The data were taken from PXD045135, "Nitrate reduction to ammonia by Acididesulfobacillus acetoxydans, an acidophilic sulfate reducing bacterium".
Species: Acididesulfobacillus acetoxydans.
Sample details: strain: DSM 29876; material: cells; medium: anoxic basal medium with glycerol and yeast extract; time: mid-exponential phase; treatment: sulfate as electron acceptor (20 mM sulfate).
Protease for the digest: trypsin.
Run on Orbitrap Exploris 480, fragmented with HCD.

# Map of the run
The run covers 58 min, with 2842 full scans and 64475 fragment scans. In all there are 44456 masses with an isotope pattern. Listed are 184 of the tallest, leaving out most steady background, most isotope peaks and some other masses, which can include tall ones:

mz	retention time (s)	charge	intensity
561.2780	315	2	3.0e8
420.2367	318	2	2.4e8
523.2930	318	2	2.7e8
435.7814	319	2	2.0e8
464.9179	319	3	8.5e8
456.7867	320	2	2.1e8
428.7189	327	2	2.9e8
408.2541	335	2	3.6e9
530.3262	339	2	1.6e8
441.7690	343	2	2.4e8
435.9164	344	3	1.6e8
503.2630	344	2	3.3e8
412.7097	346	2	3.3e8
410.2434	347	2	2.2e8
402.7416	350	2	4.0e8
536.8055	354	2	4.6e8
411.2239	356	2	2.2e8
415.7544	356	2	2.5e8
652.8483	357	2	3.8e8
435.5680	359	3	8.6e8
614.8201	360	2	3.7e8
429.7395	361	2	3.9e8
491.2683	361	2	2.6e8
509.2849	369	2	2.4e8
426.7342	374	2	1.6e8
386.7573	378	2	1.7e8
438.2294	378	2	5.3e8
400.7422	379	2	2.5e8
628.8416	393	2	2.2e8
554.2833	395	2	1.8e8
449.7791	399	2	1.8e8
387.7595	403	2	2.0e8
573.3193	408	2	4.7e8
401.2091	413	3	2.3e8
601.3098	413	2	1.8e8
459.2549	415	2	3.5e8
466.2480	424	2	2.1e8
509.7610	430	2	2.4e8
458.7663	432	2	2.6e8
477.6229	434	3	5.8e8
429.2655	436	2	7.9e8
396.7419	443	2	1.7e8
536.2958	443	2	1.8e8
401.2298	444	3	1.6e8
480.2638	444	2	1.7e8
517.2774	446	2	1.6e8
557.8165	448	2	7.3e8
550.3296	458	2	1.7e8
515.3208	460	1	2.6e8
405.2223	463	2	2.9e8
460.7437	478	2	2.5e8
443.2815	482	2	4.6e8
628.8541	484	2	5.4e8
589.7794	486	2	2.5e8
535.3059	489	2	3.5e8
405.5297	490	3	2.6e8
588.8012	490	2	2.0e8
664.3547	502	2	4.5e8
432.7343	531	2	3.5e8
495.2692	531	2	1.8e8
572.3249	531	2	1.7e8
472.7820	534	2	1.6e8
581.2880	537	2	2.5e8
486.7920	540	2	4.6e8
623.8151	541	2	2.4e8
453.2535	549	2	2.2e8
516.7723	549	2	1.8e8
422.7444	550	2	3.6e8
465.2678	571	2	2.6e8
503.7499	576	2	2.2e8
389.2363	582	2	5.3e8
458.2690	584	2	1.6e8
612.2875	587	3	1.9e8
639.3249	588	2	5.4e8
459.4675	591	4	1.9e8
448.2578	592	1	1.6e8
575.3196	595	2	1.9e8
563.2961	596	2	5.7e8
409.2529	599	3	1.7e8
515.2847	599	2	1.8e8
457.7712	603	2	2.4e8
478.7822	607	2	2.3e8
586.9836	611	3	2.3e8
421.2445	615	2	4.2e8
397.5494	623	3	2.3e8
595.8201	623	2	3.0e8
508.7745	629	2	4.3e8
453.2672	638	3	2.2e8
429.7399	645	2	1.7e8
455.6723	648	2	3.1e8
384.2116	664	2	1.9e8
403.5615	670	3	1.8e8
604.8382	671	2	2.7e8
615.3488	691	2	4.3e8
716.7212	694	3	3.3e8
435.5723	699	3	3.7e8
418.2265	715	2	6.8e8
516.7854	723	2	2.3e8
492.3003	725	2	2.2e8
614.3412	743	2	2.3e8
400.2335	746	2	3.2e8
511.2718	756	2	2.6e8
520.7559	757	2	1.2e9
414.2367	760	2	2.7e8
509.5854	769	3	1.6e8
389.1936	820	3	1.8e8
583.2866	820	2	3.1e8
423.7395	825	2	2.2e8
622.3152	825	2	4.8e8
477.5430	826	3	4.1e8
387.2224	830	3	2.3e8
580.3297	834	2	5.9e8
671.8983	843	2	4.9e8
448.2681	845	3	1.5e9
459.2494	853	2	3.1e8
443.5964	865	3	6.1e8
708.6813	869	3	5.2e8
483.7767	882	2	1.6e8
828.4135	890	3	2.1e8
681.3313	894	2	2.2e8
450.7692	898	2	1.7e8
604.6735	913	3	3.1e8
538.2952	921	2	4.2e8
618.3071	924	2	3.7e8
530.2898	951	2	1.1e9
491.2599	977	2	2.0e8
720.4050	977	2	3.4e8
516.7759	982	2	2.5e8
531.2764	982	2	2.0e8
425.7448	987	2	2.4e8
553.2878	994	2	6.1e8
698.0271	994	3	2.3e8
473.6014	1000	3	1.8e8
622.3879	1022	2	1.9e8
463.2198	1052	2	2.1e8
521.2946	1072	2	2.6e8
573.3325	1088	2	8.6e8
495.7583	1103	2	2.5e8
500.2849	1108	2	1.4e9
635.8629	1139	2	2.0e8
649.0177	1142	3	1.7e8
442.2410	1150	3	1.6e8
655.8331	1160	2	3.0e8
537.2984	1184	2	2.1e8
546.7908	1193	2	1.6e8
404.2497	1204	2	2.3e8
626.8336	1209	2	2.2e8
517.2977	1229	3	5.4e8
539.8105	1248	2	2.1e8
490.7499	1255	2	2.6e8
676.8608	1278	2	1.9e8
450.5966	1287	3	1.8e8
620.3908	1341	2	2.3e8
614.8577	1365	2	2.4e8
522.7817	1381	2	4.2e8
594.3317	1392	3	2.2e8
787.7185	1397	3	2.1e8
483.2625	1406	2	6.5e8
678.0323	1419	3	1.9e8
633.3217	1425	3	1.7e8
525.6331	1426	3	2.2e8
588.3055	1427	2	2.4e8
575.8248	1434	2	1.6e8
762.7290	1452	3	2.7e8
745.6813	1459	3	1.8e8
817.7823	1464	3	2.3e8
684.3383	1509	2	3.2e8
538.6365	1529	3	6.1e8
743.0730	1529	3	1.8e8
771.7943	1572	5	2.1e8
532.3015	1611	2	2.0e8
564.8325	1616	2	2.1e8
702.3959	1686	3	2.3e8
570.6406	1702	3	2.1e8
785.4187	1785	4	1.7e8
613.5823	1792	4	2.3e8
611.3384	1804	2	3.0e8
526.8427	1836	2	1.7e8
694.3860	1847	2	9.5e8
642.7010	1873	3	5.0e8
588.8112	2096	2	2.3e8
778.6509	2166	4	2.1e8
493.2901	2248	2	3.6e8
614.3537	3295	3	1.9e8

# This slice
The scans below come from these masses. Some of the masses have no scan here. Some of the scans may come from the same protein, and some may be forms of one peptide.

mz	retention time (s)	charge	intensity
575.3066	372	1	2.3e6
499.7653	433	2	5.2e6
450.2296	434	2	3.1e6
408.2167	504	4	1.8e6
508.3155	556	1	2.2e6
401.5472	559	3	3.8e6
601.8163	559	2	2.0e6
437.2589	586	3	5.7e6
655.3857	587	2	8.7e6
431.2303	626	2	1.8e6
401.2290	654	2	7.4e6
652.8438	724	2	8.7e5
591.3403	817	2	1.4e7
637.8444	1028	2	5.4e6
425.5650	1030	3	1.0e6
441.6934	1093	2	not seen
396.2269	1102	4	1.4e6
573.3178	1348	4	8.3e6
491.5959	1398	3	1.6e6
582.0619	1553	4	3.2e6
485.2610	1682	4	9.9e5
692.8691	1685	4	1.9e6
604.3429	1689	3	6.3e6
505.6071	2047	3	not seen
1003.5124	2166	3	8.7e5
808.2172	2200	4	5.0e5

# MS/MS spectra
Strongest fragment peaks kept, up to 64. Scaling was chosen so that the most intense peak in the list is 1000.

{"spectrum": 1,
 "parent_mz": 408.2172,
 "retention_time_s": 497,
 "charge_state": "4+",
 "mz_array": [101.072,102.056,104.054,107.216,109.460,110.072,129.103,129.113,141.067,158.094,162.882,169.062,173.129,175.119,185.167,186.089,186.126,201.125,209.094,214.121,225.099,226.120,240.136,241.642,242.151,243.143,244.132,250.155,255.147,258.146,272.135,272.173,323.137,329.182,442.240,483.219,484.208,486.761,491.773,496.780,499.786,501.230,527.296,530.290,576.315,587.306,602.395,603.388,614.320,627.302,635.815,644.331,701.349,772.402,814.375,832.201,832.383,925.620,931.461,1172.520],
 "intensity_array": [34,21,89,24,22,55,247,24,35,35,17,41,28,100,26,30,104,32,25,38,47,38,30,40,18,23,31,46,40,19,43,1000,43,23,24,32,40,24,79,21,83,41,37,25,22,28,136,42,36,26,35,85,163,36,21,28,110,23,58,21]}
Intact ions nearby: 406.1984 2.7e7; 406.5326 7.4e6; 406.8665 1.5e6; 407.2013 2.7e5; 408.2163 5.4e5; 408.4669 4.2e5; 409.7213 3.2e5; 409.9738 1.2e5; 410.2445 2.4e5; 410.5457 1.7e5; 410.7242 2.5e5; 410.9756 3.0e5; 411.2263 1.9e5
Sequence: ANNKVMSIQEKDPR
ID confidence: very high
Lower-ranked matches: -
Source protein: RNA polymerase sigma factor SigA (sigA, A0A8S0Y4Z0)
Identified fragments:
101.072,immonium Q
102.056,immonium E
104.054,immonium M
129.113,immonium R
158.094,a2
169.062,b2-NH3
173.129,internal-SI-CO
175.119,y1
186.089,b2
201.125,internal-SI
242.151,internal-IQ
244.132,internal-KD
255.147,y2-NH3
258.146,y4++
272.135,a3
272.173,y2
329.182,internal-SIQ
486.761,y8++
501.230,internal-QEKD
527.296,b5
627.302,y5-NH3
644.331,y5
772.402,y6

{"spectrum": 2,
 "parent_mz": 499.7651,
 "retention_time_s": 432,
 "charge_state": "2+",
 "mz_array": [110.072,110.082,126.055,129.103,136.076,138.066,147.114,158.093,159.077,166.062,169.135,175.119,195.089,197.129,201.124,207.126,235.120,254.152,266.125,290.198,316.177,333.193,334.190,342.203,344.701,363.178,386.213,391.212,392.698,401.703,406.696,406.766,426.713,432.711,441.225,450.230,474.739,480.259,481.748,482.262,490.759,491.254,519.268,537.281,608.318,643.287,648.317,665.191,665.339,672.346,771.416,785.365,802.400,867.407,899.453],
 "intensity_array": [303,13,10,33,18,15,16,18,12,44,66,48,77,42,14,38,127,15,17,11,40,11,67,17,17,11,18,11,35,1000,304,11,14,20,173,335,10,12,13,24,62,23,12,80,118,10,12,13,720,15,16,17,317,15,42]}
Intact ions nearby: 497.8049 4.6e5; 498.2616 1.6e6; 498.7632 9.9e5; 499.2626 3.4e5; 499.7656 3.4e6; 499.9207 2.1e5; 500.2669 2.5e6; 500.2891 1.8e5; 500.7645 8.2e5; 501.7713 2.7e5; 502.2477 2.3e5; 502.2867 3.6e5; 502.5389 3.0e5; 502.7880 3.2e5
Sequence: VPHGAGFGTR
ID confidence: very high
Lower-ranked matches: -
Source protein: PSP1 C-terminal domain protein (DEACI_0501, A0A8S0XUY7)
Identified fragments:
110.072,immonium H
158.093,y1-NH3
159.077,internal-GT
169.135,a2
175.119,y1
195.089,internal-HG
197.129,b2
207.126,internal-PH-CO
235.120,internal-PH
266.125,internal-HGA
316.177,b3-H2O
333.193,y3
334.190,b3
363.178,internal-PHGA
391.212,b4
392.698,y8-H2O++
401.703,y8++
441.225,y9-H2O++
450.230,y9++
480.259,y4
490.759,precursor-H2O++
491.254,precursor-NH3++
519.268,b6
537.281,y5
608.318,y6
665.339,y7
802.400,y8
899.453,y9

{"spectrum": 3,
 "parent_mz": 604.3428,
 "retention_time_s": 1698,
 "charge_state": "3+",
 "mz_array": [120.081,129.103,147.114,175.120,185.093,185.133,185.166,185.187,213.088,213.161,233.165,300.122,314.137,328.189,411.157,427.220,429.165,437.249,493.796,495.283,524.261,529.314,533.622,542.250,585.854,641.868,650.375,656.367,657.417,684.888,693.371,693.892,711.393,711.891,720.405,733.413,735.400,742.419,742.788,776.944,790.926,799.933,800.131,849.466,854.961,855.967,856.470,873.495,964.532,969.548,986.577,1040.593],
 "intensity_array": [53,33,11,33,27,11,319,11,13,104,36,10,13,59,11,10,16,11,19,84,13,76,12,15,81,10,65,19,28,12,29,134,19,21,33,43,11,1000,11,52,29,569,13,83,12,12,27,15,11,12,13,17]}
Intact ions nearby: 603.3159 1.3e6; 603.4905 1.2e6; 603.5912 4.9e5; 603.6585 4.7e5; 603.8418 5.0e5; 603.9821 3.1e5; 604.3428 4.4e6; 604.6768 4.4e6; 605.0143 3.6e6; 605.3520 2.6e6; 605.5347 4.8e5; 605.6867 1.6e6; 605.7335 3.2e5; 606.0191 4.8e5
Sequence: LVDPSEIALSEGIGVRR
ID confidence: very high
Lower-ranked matches: -
Source protein: Glycine--tRNA ligase beta subunit (glyS, A0A8S0VYY1)
Identified fragments:
175.120,y1
185.093,internal-PS
185.166,a2
213.088,internal-DP
213.161,b2
300.122,internal-DPS
314.137,internal-PSE
328.189,b3
427.220,internal-PSEI
429.165,internal-DPSE
437.249,y8++
493.796,y9++
495.283,y14+++
529.314,y10++
533.622,y15+++
585.854,y11++
641.868,y12-NH3++
650.375,y12++
657.417,y6
684.888,y13-H2O++
693.892,y13++
733.413,y14-H2O++
742.419,y14++
790.926,y15-H2O++
799.933,y15++
849.466,y16++
856.470,y8-NH3
873.495,y8
969.548,y9-NH3
986.577,y9
1040.593,y10-NH3

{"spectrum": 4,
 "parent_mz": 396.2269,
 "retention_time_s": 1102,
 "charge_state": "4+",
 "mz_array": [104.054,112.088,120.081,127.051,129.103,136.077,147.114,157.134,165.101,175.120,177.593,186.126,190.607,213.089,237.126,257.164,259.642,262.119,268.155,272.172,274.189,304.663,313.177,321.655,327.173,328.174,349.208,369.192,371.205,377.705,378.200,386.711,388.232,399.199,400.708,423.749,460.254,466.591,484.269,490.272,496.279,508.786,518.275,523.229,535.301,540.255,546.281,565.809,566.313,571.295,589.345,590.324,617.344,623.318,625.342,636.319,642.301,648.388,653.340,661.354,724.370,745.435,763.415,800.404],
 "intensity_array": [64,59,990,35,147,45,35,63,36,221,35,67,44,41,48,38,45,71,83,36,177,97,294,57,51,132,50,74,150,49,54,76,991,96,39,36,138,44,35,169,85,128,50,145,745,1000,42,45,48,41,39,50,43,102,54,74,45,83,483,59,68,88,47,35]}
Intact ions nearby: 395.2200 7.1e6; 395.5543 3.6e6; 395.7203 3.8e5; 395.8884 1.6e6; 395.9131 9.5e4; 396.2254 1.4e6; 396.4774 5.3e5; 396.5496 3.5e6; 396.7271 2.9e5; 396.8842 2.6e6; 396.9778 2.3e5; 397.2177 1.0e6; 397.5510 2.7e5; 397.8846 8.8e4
Sequence: LAFRELKTYSTPR
ID confidence: very high
Lower-ranked matches: -
Source protein: Glycine--tRNA ligase beta subunit (glyS, A0A8S0VYY1)
Identified fragments:
112.088,immonium R-NH3
120.081,immonium F
136.077,immonium Y
157.134,a2
175.120,y1
272.172,y2
460.254,y4
466.591,y11+++
490.272,y12+++
589.345,a5
617.344,b5
623.318,y5
724.370,y6
Further peaks fit a co-eluting peptide: GNRPDLFNVR [z=3] - y2 274.189, b3 328.174, y3 388.232, y4 535.301, b5 540.255, y5 648.388, b6 653.340, y6 763.415

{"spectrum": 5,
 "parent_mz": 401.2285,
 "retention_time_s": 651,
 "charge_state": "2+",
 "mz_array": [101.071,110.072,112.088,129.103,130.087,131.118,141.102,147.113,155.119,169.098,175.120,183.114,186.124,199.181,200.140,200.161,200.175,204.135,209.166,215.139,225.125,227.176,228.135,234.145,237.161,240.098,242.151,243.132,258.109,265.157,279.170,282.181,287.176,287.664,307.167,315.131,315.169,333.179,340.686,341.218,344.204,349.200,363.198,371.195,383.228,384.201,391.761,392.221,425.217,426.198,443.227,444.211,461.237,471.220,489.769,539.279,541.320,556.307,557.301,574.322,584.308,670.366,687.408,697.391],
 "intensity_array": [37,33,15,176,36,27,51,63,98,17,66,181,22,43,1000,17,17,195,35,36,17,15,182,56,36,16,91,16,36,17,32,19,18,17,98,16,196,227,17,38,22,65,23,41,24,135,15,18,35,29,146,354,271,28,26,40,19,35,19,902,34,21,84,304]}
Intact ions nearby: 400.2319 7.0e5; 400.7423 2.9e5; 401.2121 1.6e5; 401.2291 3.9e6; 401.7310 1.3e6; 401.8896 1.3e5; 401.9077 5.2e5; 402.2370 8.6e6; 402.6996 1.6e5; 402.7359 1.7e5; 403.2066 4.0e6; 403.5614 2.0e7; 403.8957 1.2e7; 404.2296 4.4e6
Sequence: NLLQEGK
ID confidence: very high
Lower-ranked matches: -
Source protein: RNA polymerase sigma factor SigA (sigA, A0A8S0Y4Z0)
Identified fragments:
101.071,immonium Q
129.103,y1-H2O
130.087,y1-NH3
147.113,y1
186.124,y2-H2O
199.181,internal-LL-CO
200.140,a2
204.135,y2
227.176,internal-LL
228.135,b2
240.098,internal-QE-H2O
242.151,internal-LQ
258.109,internal-QE
287.664,y5++
315.131,internal-QEG
315.169,y3-H2O
333.179,y3
341.218,b3
344.204,y6++
371.195,internal-LQE
392.221,precursor-H2O++
443.227,y4-H2O
444.211,y4-NH3
461.237,y4
556.307,y5-H2O
557.301,y5-NH3
574.322,y5
687.408,y6

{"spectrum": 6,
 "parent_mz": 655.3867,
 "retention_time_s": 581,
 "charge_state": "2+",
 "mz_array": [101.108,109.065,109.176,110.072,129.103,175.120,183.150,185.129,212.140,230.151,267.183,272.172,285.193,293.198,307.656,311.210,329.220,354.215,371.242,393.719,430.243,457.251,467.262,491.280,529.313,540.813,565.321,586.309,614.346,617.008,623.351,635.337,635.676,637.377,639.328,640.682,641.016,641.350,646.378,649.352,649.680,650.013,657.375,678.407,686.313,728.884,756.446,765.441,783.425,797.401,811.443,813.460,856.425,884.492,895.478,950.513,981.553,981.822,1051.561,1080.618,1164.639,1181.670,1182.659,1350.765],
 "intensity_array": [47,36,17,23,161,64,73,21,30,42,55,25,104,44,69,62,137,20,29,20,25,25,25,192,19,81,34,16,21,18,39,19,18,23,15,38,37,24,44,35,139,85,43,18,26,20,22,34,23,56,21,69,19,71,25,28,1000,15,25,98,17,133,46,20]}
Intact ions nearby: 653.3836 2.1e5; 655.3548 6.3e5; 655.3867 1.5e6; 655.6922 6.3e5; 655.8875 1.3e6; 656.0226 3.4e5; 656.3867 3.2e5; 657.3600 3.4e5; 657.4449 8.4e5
Sequence: KTVPAGVQVSAPR
ID confidence: very high
Lower-ranked matches: -
Source protein: PSP1 C-terminal domain protein (DEACI_0501, A0A8S0XUY7)
Identified fragments:
101.108,a1
175.120,y1
212.140,b2-H2O
230.151,b2
272.172,y2
311.210,b3-H2O
329.220,b3
430.243,y4
491.280,y10++
529.313,y5
540.813,y11++
646.378,precursor-H2O++
657.375,y6
756.446,y7
813.460,y8
884.492,y9
981.553,y10
1080.618,y11
1164.639,y12-NH3
1181.670,y12
Further peaks fit a co-eluting peptide: ARDRDTVVTGQSLGHPVR [z=3] - y3 371.242, y5 565.321, y6 678.407, y7 765.441

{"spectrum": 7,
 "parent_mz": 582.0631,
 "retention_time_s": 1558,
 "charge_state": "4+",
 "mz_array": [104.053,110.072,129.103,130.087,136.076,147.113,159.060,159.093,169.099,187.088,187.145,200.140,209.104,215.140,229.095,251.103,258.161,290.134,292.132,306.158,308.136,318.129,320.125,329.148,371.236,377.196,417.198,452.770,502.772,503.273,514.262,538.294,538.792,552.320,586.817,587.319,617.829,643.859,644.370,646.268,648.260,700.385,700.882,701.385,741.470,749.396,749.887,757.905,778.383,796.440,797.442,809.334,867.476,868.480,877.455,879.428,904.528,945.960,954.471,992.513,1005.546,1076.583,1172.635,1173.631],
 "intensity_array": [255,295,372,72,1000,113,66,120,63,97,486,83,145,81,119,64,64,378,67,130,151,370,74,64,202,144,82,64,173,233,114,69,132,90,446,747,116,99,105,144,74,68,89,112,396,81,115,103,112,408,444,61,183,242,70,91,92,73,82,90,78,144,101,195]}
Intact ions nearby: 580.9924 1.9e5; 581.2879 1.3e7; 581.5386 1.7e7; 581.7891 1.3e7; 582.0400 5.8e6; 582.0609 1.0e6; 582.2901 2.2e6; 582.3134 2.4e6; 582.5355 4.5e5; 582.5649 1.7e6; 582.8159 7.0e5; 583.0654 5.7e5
Sequence: TLSDHPVELVSAGDYPEVLRK
ID confidence: high
Lower-ranked matches: -
Source protein: Glycine--tRNA ligase beta subunit (glyS, A0A8S0VYY1)
Identified fragments:
110.072,immonium H
129.103,y1-H2O
130.087,y1-NH3
136.076,immonium Y
147.113,y1
187.145,a2
200.140,y3-NH3++
215.140,b2
371.236,y6++
417.198,b4
452.770,y7++
538.792,y9++
617.829,y11++
741.470,y6
879.428,b8
904.528,y7
992.513,b9
1076.583,y9
Further peaks fit a co-eluting peptide: MWVNDYNNLPAHAPFGGYKK [z=4] - b2 318.129, y5 552.320, b5 646.268, y7 796.440, b6 809.334, y8 867.476, y11 1172.635

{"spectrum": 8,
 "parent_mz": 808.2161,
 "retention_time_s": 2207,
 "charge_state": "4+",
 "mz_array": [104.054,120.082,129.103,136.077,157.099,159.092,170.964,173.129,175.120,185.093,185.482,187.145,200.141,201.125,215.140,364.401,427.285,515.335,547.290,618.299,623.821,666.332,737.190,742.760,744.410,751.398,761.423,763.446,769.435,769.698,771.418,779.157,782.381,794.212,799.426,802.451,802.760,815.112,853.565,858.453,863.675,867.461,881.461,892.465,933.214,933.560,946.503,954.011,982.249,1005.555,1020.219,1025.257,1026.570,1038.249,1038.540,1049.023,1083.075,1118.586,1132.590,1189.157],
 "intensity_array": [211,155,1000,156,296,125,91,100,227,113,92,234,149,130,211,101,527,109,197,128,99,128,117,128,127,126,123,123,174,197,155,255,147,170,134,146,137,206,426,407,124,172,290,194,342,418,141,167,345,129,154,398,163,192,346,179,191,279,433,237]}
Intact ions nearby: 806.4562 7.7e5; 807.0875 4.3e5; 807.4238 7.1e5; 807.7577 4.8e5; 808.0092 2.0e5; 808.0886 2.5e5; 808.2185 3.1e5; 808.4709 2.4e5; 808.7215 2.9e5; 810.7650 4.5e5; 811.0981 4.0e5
Sequence: GVEFGEIVIPPRRVEDEELVLPLKQVIR
ID confidence: high
Lower-ranked matches: -
Source protein: PSP1 C-terminal domain protein (DEACI_0501, A0A8S0XUY7)
Identified fragments:
120.082,immonium F
129.103,a2
157.099,b2
175.120,y1
427.285,y7++
515.335,y4
853.565,y7
933.214,y24+++
982.249,y25+++
1025.257,y26+++
1083.075,b19++
1132.590,b20++
1189.157,b21++

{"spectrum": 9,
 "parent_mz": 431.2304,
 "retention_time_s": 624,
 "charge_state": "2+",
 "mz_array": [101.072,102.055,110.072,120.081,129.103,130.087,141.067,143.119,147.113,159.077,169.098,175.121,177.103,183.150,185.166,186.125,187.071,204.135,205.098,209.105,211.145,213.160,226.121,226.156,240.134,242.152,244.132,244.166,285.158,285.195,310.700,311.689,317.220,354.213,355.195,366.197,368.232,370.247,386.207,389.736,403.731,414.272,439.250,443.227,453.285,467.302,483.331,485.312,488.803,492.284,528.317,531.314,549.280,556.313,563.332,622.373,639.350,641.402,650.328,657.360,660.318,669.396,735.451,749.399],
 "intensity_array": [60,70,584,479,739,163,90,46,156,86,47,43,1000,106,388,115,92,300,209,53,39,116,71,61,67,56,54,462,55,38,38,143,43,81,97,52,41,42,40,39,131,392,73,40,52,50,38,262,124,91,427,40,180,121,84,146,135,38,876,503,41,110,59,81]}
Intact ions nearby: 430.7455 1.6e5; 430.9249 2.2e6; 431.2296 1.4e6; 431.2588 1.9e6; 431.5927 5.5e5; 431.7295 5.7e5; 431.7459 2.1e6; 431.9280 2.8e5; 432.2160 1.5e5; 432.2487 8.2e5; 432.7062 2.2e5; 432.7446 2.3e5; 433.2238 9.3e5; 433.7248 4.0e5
Sequence: GFEGVQPK
ID confidence: very high
Lower-ranked matches: -
Source protein: FemABX peptidyl transferase family profile (DEACI_0382, A0A8S0Y1P3)
Identified fragments:
101.072,immonium Q
102.055,immonium E
120.081,immonium F
129.103,y1-H2O
130.087,y1-NH3
147.113,y1
177.103,a2
205.098,b2
226.156,y2-H2O
244.166,y2
285.158,internal-GVQ
354.213,y3-H2O
453.285,y4-H2O
528.317,y5
639.350,y6-H2O
657.360,y6
Further peaks fit a co-eluting peptide: ADKAGIIHAPIGK [z=3] - b2 187.071, y2 204.135, y3 317.220, b4 386.207, y4 414.272, b5 443.227, y5 485.312, b6 556.313, y6 622.373, b7 669.396, y7 735.451

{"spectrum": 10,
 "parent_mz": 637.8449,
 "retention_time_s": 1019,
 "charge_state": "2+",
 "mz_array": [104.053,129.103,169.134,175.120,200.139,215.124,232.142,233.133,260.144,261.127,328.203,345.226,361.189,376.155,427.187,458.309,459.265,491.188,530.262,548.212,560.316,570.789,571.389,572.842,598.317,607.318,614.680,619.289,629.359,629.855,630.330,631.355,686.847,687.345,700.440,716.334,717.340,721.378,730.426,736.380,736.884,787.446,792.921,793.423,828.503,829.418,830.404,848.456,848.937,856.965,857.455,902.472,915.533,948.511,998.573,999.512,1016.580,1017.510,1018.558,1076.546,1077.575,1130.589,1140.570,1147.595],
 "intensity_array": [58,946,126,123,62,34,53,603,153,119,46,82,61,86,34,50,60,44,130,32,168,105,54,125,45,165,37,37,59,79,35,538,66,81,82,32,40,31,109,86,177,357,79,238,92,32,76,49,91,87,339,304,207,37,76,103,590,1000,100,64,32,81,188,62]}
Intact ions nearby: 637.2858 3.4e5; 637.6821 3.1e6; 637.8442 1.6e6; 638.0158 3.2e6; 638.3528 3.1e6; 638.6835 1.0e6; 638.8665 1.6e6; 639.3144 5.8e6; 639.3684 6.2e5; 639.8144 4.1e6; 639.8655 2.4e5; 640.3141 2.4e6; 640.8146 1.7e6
Sequence: KAFVLADPEER
ID confidence: high
Lower-ranked matches: -
Source protein: Glycine--tRNA ligase beta subunit (glyS, A0A8S0VYY1)
Identified fragments:
175.120,y1
200.139,b2
530.262,y4
716.334,y6
829.418,y7

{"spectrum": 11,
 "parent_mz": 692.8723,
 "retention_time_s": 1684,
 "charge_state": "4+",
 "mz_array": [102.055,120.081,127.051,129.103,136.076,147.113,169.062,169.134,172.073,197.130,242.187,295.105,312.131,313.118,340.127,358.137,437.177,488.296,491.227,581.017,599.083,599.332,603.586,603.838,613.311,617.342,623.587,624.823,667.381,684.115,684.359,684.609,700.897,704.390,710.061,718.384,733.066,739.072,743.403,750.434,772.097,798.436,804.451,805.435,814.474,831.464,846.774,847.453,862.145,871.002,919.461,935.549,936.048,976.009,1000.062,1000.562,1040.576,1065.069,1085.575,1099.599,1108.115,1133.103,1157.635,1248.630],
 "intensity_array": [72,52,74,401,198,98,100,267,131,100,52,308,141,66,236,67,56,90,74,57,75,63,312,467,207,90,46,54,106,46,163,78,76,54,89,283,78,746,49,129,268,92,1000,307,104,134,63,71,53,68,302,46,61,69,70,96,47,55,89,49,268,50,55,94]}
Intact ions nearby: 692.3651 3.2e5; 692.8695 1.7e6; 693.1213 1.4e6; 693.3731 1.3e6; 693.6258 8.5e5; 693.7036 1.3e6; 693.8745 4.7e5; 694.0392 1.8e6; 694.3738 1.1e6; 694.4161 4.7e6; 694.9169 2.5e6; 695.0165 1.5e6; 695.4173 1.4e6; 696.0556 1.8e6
Sequence: EGGNPVSEEELKVESVRNLLQEGKK
ID confidence: high
Lower-ranked matches: -
Source protein: RNA polymerase sigma factor SigA (sigA, A0A8S0Y4Z0)
Identified fragments:
102.055,a1
129.103,y1-H2O
147.113,y1
169.062,b2-H2O
340.127,b4-H2O
358.137,b4
437.177,b5-H2O
581.017,y15+++
700.897,y12++
710.061,y18+++
739.072,y19+++
750.434,y13++
772.097,y20+++
804.451,y21+++
814.474,y14++
935.549,y16++
936.048,y16++ 13C
1000.062,y17++
1000.562,y17++ 13C
1099.599,y19-NH3++
1108.115,y19++
1157.635,y20++
Further peaks fit a co-eluting peptide: KLPQEFIDNYLTEGGARK [z=3] - b2 242.187, y5 488.296, y6 617.342, y7 718.384, b10 1248.630

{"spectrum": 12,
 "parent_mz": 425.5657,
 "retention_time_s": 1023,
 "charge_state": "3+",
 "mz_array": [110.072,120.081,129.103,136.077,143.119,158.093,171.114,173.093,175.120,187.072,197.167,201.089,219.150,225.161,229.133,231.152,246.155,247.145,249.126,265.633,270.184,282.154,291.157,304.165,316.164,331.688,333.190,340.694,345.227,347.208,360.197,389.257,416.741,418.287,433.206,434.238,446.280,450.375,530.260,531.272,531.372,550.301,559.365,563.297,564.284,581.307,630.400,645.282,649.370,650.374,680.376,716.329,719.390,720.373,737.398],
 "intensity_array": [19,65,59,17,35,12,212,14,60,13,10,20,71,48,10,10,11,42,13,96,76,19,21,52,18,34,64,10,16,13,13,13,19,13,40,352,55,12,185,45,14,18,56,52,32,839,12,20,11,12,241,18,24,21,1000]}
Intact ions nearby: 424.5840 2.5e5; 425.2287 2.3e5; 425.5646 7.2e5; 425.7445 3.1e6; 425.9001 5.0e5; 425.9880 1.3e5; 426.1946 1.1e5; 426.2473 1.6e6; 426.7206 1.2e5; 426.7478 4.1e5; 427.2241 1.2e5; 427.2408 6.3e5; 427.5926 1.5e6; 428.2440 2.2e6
The same neutral mass as scan 10, in a different charge state and at about the same time. Shared peaks include scan 10's y1, y4 and y6.
Sequence: KAFVLADPEER
ID confidence: very high
Lower-ranked matches: -
Source protein: Glycine--tRNA ligase beta subunit (glyS, A0A8S0VYY1)
Identified fragments:
120.081,immonium F
158.093,y1-NH3
175.120,y1
265.633,y4++
304.165,y2
347.208,b3
433.206,y3
446.280,b4
530.260,y4
531.372,a5
559.365,b5
630.400,b6
645.282,y5
716.329,y6
Further peaks fit a co-eluting peptide: IGVFTSAR [z=2] - b2 171.114, y2 246.155, b3 270.184, y3 333.190, y4 434.238, y5 581.307, y6 680.376, y7 737.398

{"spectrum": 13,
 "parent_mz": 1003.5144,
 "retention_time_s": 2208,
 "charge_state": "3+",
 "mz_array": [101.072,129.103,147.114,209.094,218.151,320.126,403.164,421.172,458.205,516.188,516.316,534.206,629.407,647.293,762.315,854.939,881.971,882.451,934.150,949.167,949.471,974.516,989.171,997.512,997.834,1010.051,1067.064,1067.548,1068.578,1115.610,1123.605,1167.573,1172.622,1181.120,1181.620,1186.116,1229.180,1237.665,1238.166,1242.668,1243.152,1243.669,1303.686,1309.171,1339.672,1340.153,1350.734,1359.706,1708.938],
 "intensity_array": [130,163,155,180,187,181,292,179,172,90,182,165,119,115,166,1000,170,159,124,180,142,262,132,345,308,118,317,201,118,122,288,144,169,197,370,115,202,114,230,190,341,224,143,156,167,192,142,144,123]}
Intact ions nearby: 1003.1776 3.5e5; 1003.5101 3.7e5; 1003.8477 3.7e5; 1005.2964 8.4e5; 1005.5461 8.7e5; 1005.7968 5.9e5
Sequence: unidentified

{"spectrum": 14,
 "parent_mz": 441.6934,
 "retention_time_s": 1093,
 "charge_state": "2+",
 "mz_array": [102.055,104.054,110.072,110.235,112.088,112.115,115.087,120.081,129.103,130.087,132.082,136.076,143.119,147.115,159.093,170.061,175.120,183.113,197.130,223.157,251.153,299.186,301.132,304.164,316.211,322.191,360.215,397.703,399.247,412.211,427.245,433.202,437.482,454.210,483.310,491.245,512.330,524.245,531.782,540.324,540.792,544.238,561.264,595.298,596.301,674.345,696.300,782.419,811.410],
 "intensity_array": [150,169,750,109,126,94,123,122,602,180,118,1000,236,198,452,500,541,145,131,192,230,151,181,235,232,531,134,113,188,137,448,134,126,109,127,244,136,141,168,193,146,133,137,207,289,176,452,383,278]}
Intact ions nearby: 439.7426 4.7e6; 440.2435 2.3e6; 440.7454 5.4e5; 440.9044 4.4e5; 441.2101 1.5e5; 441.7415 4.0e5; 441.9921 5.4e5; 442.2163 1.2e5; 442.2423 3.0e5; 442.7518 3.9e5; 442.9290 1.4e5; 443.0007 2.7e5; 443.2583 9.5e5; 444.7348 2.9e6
Sequence: WGDSDFR
ID confidence: high
Lower-ranked matches: -
Source protein: Glycine--tRNA ligase beta subunit (glyS, A0A8S0VYY1)
Identified fragments:
112.088,immonium R-NH3
120.081,immonium F
159.093,immonium W
175.120,y1
322.191,y2
524.245,y4
696.300,y6
Further peaks fit a co-eluting peptide: RAAQLYHLHLQEER [z=4] - y2 304.164, b4 427.245, y3 433.202, b5 540.324, y4 561.264, y5 674.345, y6 811.410

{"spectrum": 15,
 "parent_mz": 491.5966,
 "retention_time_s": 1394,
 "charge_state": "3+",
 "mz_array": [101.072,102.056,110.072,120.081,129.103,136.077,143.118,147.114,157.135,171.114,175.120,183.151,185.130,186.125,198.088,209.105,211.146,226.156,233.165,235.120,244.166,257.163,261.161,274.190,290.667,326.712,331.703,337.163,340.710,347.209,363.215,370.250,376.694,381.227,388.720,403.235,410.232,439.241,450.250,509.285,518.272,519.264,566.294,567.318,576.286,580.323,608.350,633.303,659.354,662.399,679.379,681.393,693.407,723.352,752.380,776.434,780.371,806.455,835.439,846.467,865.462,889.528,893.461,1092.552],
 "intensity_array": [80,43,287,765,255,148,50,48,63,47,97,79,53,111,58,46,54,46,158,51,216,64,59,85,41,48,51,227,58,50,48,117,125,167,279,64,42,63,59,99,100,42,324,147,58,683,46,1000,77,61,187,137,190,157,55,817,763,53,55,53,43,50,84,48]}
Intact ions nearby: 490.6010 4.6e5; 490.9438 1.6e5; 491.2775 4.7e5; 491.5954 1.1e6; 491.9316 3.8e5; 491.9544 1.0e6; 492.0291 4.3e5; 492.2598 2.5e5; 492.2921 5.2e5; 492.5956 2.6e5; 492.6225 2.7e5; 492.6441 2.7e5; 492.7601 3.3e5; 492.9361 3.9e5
Sequence: VRFDDFLAQHPK
ID confidence: very high
Lower-ranked matches: -
Source protein: FemABX peptidyl transferase family profile (DEACI_0382, A0A8S0Y1P3)
Identified fragments:
101.072,immonium Q
110.072,immonium H
120.081,immonium F
129.103,y1-H2O
147.114,y1
157.135,internal-LA-CO
185.130,internal-LA
226.156,y2-H2O
233.165,internal-FL-CO
235.120,internal-HP
244.166,y2
261.161,internal-FL
290.667,y5++
337.163,internal-AQH
347.209,y6++
363.215,y3-H2O
381.227,y3
450.250,internal-LAQH
509.285,y4
518.272,b4
580.323,y5
633.303,b5
693.407,y6
752.380,a6
780.371,b6
865.462,a7
893.461,b7
1092.552,b9
Further peaks fit a co-eluting peptide: QSIAGKIPLYEVR [z=3] - y1 175.120, y2 274.190, y3 403.235, y4 566.294, y5 679.379, y6 776.434

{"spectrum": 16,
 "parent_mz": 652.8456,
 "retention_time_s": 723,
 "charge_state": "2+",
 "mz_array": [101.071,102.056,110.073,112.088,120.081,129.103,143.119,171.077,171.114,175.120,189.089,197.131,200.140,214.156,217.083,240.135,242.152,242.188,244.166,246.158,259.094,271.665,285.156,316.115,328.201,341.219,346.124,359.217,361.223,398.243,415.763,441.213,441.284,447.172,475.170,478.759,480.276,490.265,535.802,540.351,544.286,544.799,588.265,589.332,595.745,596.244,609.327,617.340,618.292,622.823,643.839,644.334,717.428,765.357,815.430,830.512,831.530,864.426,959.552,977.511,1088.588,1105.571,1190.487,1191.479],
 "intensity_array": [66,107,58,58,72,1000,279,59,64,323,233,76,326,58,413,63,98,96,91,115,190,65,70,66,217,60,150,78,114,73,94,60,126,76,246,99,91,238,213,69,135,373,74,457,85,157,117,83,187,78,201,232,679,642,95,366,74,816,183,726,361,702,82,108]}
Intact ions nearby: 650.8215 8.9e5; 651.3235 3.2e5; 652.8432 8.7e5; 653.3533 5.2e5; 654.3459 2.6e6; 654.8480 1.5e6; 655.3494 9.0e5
Sequence: SEEELKVESVR
ID confidence: very high
Lower-ranked matches: -
Source protein: RNA polymerase sigma factor SigA (sigA, A0A8S0Y4Z0)
Identified fragments:
102.056,immonium E
112.088,immonium R-NH3
175.120,y1
189.089,a2
217.083,b2
242.188,internal-LK
259.094,internal-EE
346.124,b3
359.217,y6++
361.223,y3
415.763,y7++
447.172,a4
475.170,b4
480.276,y8++
490.265,y4
535.802,y9-H2O++
544.799,y9++
589.332,y5
609.327,y10++
643.839,precursor-H2O++
644.334,precursor-NH3++
717.428,y6
815.430,b7
830.512,y7
959.552,y8
1088.588,y9

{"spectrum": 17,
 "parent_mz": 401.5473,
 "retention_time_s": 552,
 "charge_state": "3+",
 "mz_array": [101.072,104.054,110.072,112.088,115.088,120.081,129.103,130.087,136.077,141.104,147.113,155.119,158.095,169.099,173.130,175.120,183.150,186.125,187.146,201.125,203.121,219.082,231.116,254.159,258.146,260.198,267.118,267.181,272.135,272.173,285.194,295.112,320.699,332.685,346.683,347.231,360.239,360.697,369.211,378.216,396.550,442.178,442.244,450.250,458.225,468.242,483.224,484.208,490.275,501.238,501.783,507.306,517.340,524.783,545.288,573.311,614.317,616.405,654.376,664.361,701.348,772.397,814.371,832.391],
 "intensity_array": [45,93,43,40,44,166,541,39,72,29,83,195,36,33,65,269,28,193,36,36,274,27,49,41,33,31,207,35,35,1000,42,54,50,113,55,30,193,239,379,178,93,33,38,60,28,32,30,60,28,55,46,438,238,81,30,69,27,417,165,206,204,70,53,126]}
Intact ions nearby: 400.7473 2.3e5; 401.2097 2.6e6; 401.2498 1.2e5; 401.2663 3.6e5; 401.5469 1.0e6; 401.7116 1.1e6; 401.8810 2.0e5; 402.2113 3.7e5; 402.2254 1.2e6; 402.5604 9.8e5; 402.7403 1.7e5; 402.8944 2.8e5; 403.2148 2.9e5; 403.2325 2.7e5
Against scan 1, this peptide measures about 427.22 Da lighter. The peaks in common include that scan's y1, y2, y4++ and y6.
Sequence: VMSIQEKDPR
ID confidence: high
Lower-ranked matches: -
Source protein: RNA polymerase sigma factor SigA (sigA, A0A8S0Y4Z0)
Identified fragments:
101.072,immonium Q
104.054,immonium M
112.088,immonium R-NH3
158.095,y1-NH3
175.120,y1
203.121,a2
231.116,b2
258.146,y4++
272.173,y2
458.225,internal-SIQE
772.397,y6

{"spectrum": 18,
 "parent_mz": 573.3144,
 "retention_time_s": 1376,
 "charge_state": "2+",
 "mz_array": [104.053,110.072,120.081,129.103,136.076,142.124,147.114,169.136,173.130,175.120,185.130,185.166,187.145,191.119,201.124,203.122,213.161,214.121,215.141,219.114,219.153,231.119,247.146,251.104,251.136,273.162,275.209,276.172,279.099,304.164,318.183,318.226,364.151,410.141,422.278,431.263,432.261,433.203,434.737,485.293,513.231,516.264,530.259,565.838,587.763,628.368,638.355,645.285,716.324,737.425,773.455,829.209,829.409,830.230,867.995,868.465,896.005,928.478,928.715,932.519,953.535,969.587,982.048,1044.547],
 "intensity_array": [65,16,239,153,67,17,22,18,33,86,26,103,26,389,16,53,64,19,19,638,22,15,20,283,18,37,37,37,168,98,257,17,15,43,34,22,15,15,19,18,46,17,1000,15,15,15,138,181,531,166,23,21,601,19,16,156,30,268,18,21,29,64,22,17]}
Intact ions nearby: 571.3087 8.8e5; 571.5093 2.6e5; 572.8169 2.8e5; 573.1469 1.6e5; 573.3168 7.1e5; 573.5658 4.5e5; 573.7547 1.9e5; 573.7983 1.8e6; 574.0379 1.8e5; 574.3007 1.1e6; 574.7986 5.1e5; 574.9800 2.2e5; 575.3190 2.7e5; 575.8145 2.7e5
Sequence: unassigned

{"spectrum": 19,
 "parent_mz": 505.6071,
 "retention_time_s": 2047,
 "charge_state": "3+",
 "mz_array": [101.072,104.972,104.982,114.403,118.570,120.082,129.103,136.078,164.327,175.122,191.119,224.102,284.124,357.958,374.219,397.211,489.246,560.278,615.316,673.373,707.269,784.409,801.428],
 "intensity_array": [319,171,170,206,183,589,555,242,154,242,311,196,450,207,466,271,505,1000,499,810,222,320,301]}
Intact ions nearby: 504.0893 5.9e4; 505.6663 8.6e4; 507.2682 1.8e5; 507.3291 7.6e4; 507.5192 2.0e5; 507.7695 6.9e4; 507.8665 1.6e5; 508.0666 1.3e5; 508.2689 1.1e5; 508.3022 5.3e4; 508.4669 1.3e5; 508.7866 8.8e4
Sequence: FAPDALVQLADQAR
ID confidence: very high
Lower-ranked matches: -
Source protein: Glycine--tRNA ligase beta subunit (glyS, A0A8S0VYY1)
Identified fragments:
101.072,immonium Q
120.082,immonium F
175.122,y1
191.119,a2
284.124,internal-APD
374.219,y3
397.211,internal-PDAL
489.246,y4
560.278,y5
615.316,b6
673.373,y6
784.409,y7-NH3
801.428,y7

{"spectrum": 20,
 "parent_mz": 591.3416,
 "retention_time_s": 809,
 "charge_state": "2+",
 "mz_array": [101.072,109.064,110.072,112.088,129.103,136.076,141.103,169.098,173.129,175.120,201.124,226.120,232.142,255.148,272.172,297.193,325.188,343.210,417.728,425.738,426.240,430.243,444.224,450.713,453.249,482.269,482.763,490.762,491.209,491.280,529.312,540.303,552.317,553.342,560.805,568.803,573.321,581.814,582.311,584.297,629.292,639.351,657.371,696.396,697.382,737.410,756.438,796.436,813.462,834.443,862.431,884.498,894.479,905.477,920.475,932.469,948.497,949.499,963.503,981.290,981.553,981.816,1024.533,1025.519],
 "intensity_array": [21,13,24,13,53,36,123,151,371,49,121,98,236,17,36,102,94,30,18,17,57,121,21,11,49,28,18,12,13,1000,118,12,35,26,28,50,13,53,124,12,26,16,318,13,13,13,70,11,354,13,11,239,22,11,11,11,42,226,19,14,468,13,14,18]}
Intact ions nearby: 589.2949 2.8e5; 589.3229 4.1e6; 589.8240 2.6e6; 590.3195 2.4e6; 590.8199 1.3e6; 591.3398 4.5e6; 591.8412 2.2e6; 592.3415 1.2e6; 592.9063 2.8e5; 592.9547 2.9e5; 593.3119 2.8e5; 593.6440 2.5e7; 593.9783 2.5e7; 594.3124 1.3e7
Relative to scan 6, this peptide measures about 128.09 Da lighter. Shared peaks include that scan's y4, y5, y6, y7, y8, y9, y10 and y10++. Shifted by that mass: scan 6's b3 to 201.124 (b2 here).
Sequence: TVPAGVQVSAPR
ID confidence: very high
Lower-ranked matches: -
Source protein: PSP1 C-terminal domain protein (DEACI_0501, A0A8S0XUY7)
Identified fragments:
101.072,immonium Q
112.088,immonium R-NH3
141.103,internal-PA-CO
169.098,internal-PA
173.129,a2
175.120,y1
201.124,b2
226.120,internal-PAG
255.148,y2-NH3
272.172,y2
325.188,internal-VPAG
343.210,y3
426.240,b5
430.243,y4
453.249,internal-PAGVQ
482.269,y10-H2O++
482.763,y10-NH3++
491.280,y10++
529.312,y5
552.317,internal-PAGVQV
657.371,y6
756.438,y7
796.436,y8-NH3
813.462,y8
884.498,y9
981.553,y10

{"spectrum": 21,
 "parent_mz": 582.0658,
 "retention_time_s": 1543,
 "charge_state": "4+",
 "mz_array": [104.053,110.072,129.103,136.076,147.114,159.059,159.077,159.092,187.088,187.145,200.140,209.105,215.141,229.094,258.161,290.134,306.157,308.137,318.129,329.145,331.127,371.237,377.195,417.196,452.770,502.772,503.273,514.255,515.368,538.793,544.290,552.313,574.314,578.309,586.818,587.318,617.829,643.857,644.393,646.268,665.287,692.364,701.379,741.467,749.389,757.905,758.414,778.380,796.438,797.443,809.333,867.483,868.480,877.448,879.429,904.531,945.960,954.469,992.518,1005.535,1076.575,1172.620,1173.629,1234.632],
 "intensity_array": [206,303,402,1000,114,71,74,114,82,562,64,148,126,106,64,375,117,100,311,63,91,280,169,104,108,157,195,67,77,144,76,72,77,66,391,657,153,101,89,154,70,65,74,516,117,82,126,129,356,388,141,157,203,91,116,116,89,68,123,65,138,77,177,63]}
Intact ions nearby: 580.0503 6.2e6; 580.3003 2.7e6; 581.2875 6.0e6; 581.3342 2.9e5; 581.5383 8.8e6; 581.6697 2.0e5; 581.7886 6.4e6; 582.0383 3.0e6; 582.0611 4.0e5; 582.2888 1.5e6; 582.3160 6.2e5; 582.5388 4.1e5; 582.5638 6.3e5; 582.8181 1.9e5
Same precursor as scan 7 and at about the same time. Recurring here: that scan's y1, y6, y6++, y7, y7++, y9, y9++ and y11++.
Sequence: TLSDHPVELVSAGDYPEVLRK
ID confidence: high
Lower-ranked matches: -
Source protein: Glycine--tRNA ligase beta subunit (glyS, A0A8S0VYY1)
Identified fragments:
110.072,immonium H
129.103,y1-H2O
136.076,immonium Y
147.114,y1
187.145,a2
200.140,y3-NH3++
215.141,b2
331.127,internal-SAGD
371.237,y6++
417.196,b4
452.770,y7++
515.368,y4
538.793,y9++
574.314,y10++
617.829,y11++
741.467,y6
879.429,b8
904.531,y7
992.518,b9
1076.575,y9
Further peaks fit a co-eluting peptide: MWVNDYNNLPAHAPFGGYKK [z=4] - b2 318.129, b5 646.268, y7 796.438, b6 809.333, y8 867.483

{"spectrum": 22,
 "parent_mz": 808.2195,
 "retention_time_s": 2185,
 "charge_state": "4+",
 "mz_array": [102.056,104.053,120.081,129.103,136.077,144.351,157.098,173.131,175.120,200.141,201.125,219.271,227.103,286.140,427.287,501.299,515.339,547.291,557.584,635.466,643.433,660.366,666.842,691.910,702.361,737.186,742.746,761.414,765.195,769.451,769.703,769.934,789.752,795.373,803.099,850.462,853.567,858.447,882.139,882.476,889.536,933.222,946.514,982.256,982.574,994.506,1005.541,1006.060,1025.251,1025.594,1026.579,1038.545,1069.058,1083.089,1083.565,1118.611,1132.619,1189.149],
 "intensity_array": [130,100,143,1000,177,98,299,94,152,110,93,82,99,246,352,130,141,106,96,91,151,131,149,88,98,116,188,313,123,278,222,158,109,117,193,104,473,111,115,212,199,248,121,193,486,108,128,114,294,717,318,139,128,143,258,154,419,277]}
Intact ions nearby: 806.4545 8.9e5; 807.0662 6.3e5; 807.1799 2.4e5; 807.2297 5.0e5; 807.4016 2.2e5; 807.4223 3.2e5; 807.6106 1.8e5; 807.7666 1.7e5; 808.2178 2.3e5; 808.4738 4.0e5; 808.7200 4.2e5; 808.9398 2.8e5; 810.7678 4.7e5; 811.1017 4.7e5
Same precursor as scan 8 and at about the same time. Recurring here: that scan's b21++, y1, y4, y7, y7++, y24+++, y25+++ and y26+++.
Sequence: GVEFGEIVIPPRRVEDEELVLPLKQVIR
ID confidence: high
Lower-ranked matches: -
Source protein: PSP1 C-terminal domain protein (DEACI_0501, A0A8S0XUY7)
Identified fragments:
102.056,immonium E
120.081,immonium F
129.103,a2
157.098,b2
175.120,y1
286.140,b3
427.287,y7++
515.339,y4
643.433,y5
853.567,y7
933.222,y24+++
982.256,y25+++
1025.251,y26+++
1025.594,y26+++ 13C
1083.089,b19++
1132.619,b20++
1189.149,b21++

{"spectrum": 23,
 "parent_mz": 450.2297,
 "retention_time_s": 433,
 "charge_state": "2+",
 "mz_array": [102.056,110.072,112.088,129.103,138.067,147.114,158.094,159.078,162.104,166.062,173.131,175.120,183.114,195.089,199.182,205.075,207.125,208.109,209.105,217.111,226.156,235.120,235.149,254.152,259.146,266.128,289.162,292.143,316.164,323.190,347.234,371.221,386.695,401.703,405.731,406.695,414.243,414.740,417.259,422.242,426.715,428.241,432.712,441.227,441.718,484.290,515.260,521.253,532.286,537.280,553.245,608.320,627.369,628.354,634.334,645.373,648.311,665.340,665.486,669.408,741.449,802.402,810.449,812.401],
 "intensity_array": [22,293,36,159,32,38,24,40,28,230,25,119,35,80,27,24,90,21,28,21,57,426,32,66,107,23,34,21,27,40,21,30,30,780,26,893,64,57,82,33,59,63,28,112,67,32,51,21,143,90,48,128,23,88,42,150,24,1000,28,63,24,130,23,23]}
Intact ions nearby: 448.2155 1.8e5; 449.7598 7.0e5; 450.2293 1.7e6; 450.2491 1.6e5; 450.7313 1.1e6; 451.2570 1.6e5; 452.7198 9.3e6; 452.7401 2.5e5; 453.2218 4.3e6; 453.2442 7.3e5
Against scan 2, this peptide measures about 99.07 Da lighter. The two peak together, so the shorter may have broken off the longer in the ion source. Recurring here: scan 2's y1, y5, y6, y7, y8 and y8++. Shifted by that mass: that scan's b3 to 235.120 (b2 here), b4 to 292.143 (b3 here).
Sequence: PHGAGFGTR
ID confidence: very high
Lower-ranked matches: -
Source protein: PSP1 C-terminal domain protein (DEACI_0501, A0A8S0XUY7)
Identified fragments:
110.072,immonium H
112.088,immonium R-NH3
158.094,y1-NH3
159.078,internal-GT
175.120,y1
195.089,internal-HG
207.125,a2
217.111,b2-H2O
235.120,b2
266.128,internal-HGA
292.143,b3
316.164,y3-NH3
401.703,y8++
441.227,precursor-H2O++
441.718,precursor-NH3++
537.280,y5
608.320,y6
648.311,y7-NH3
665.340,y7
802.402,y8

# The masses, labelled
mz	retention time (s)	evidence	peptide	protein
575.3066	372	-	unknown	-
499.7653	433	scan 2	VPHGAGFGTR	PSP1 C-terminal domain protein (A0A8S0XUY7)
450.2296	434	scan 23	PHGAGFGTR	PSP1 C-terminal domain protein (A0A8S0XUY7)
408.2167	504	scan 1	ANNKVMSIQEKDPR	sigA
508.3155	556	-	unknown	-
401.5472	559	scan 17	VMSIQEKDPR	sigA
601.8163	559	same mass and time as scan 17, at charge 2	VMSIQEKDPR	sigA
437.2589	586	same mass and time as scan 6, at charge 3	KTVPAGVQVSAPR	PSP1 C-terminal domain protein (A0A8S0XUY7)
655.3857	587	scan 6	KTVPAGVQVSAPR	PSP1 C-terminal domain protein (A0A8S0XUY7)
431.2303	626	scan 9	GFEGVQPK	FemABX peptidyl transferase family profile (A0A8S0Y1P3)
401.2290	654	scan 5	NLLQEGK	sigA
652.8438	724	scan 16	SEEELKVESVR	sigA
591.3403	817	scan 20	TVPAGVQVSAPR	PSP1 C-terminal domain protein (A0A8S0XUY7)
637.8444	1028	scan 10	KAFVLADPEER	glyS
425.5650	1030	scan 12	KAFVLADPEER	glyS
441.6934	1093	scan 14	WGDSDFR	glyS
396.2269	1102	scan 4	LAFRELKTYSTPR	glyS
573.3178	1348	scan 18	unknown	-
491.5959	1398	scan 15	VRFDDFLAQHPK	FemABX peptidyl transferase family profile (A0A8S0Y1P3)
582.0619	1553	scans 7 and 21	TLSDHPVELVSAGDYPEVLRK	glyS
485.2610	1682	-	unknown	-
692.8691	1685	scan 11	EGGNPVSEEELKVESVRNLLQEGKK	sigA
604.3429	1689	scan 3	LVDPSEIALSEGIGVRR	glyS
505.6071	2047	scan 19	FAPDALVQLADQAR	glyS
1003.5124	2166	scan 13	unknown	-
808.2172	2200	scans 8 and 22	GVEFGEIVIPPRRVEDEELVLPLKQVIR	PSP1 C-terminal domain protein (A0A8S0XUY7)

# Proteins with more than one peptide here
- Scans 1, 5, 11, 16 and 17: 5 peptides of RNA polymerase sigma factor SigA (sigA, A0A8S0Y4Z0). These scans cover residues 2-40 of its 395 residues.
- Scans 2, 6, 8, 20, 22 and 23: 5 peptides of PSP1 C-terminal domain protein (DEACI_0501, A0A8S0XUY7). These scans cover residues 38-65, 250-259 and 302-314 of its 330 residues.
- Scans 3, 4, 7, 10, 12, 14, 19 and 21: 6 peptides of Glycine--tRNA ligase beta subunit (glyS, A0A8S0VYY1). These scans cover residues 18-31, 39-51, 149-155, 190-220 and 612-628 of its 700 residues.
- Scans 9 and 15: 2 peptides of FemABX peptidyl transferase family profile (DEACI_0382, A0A8S0Y1P3). These scans cover residues 14-25 and 140-147 of its 382 residues.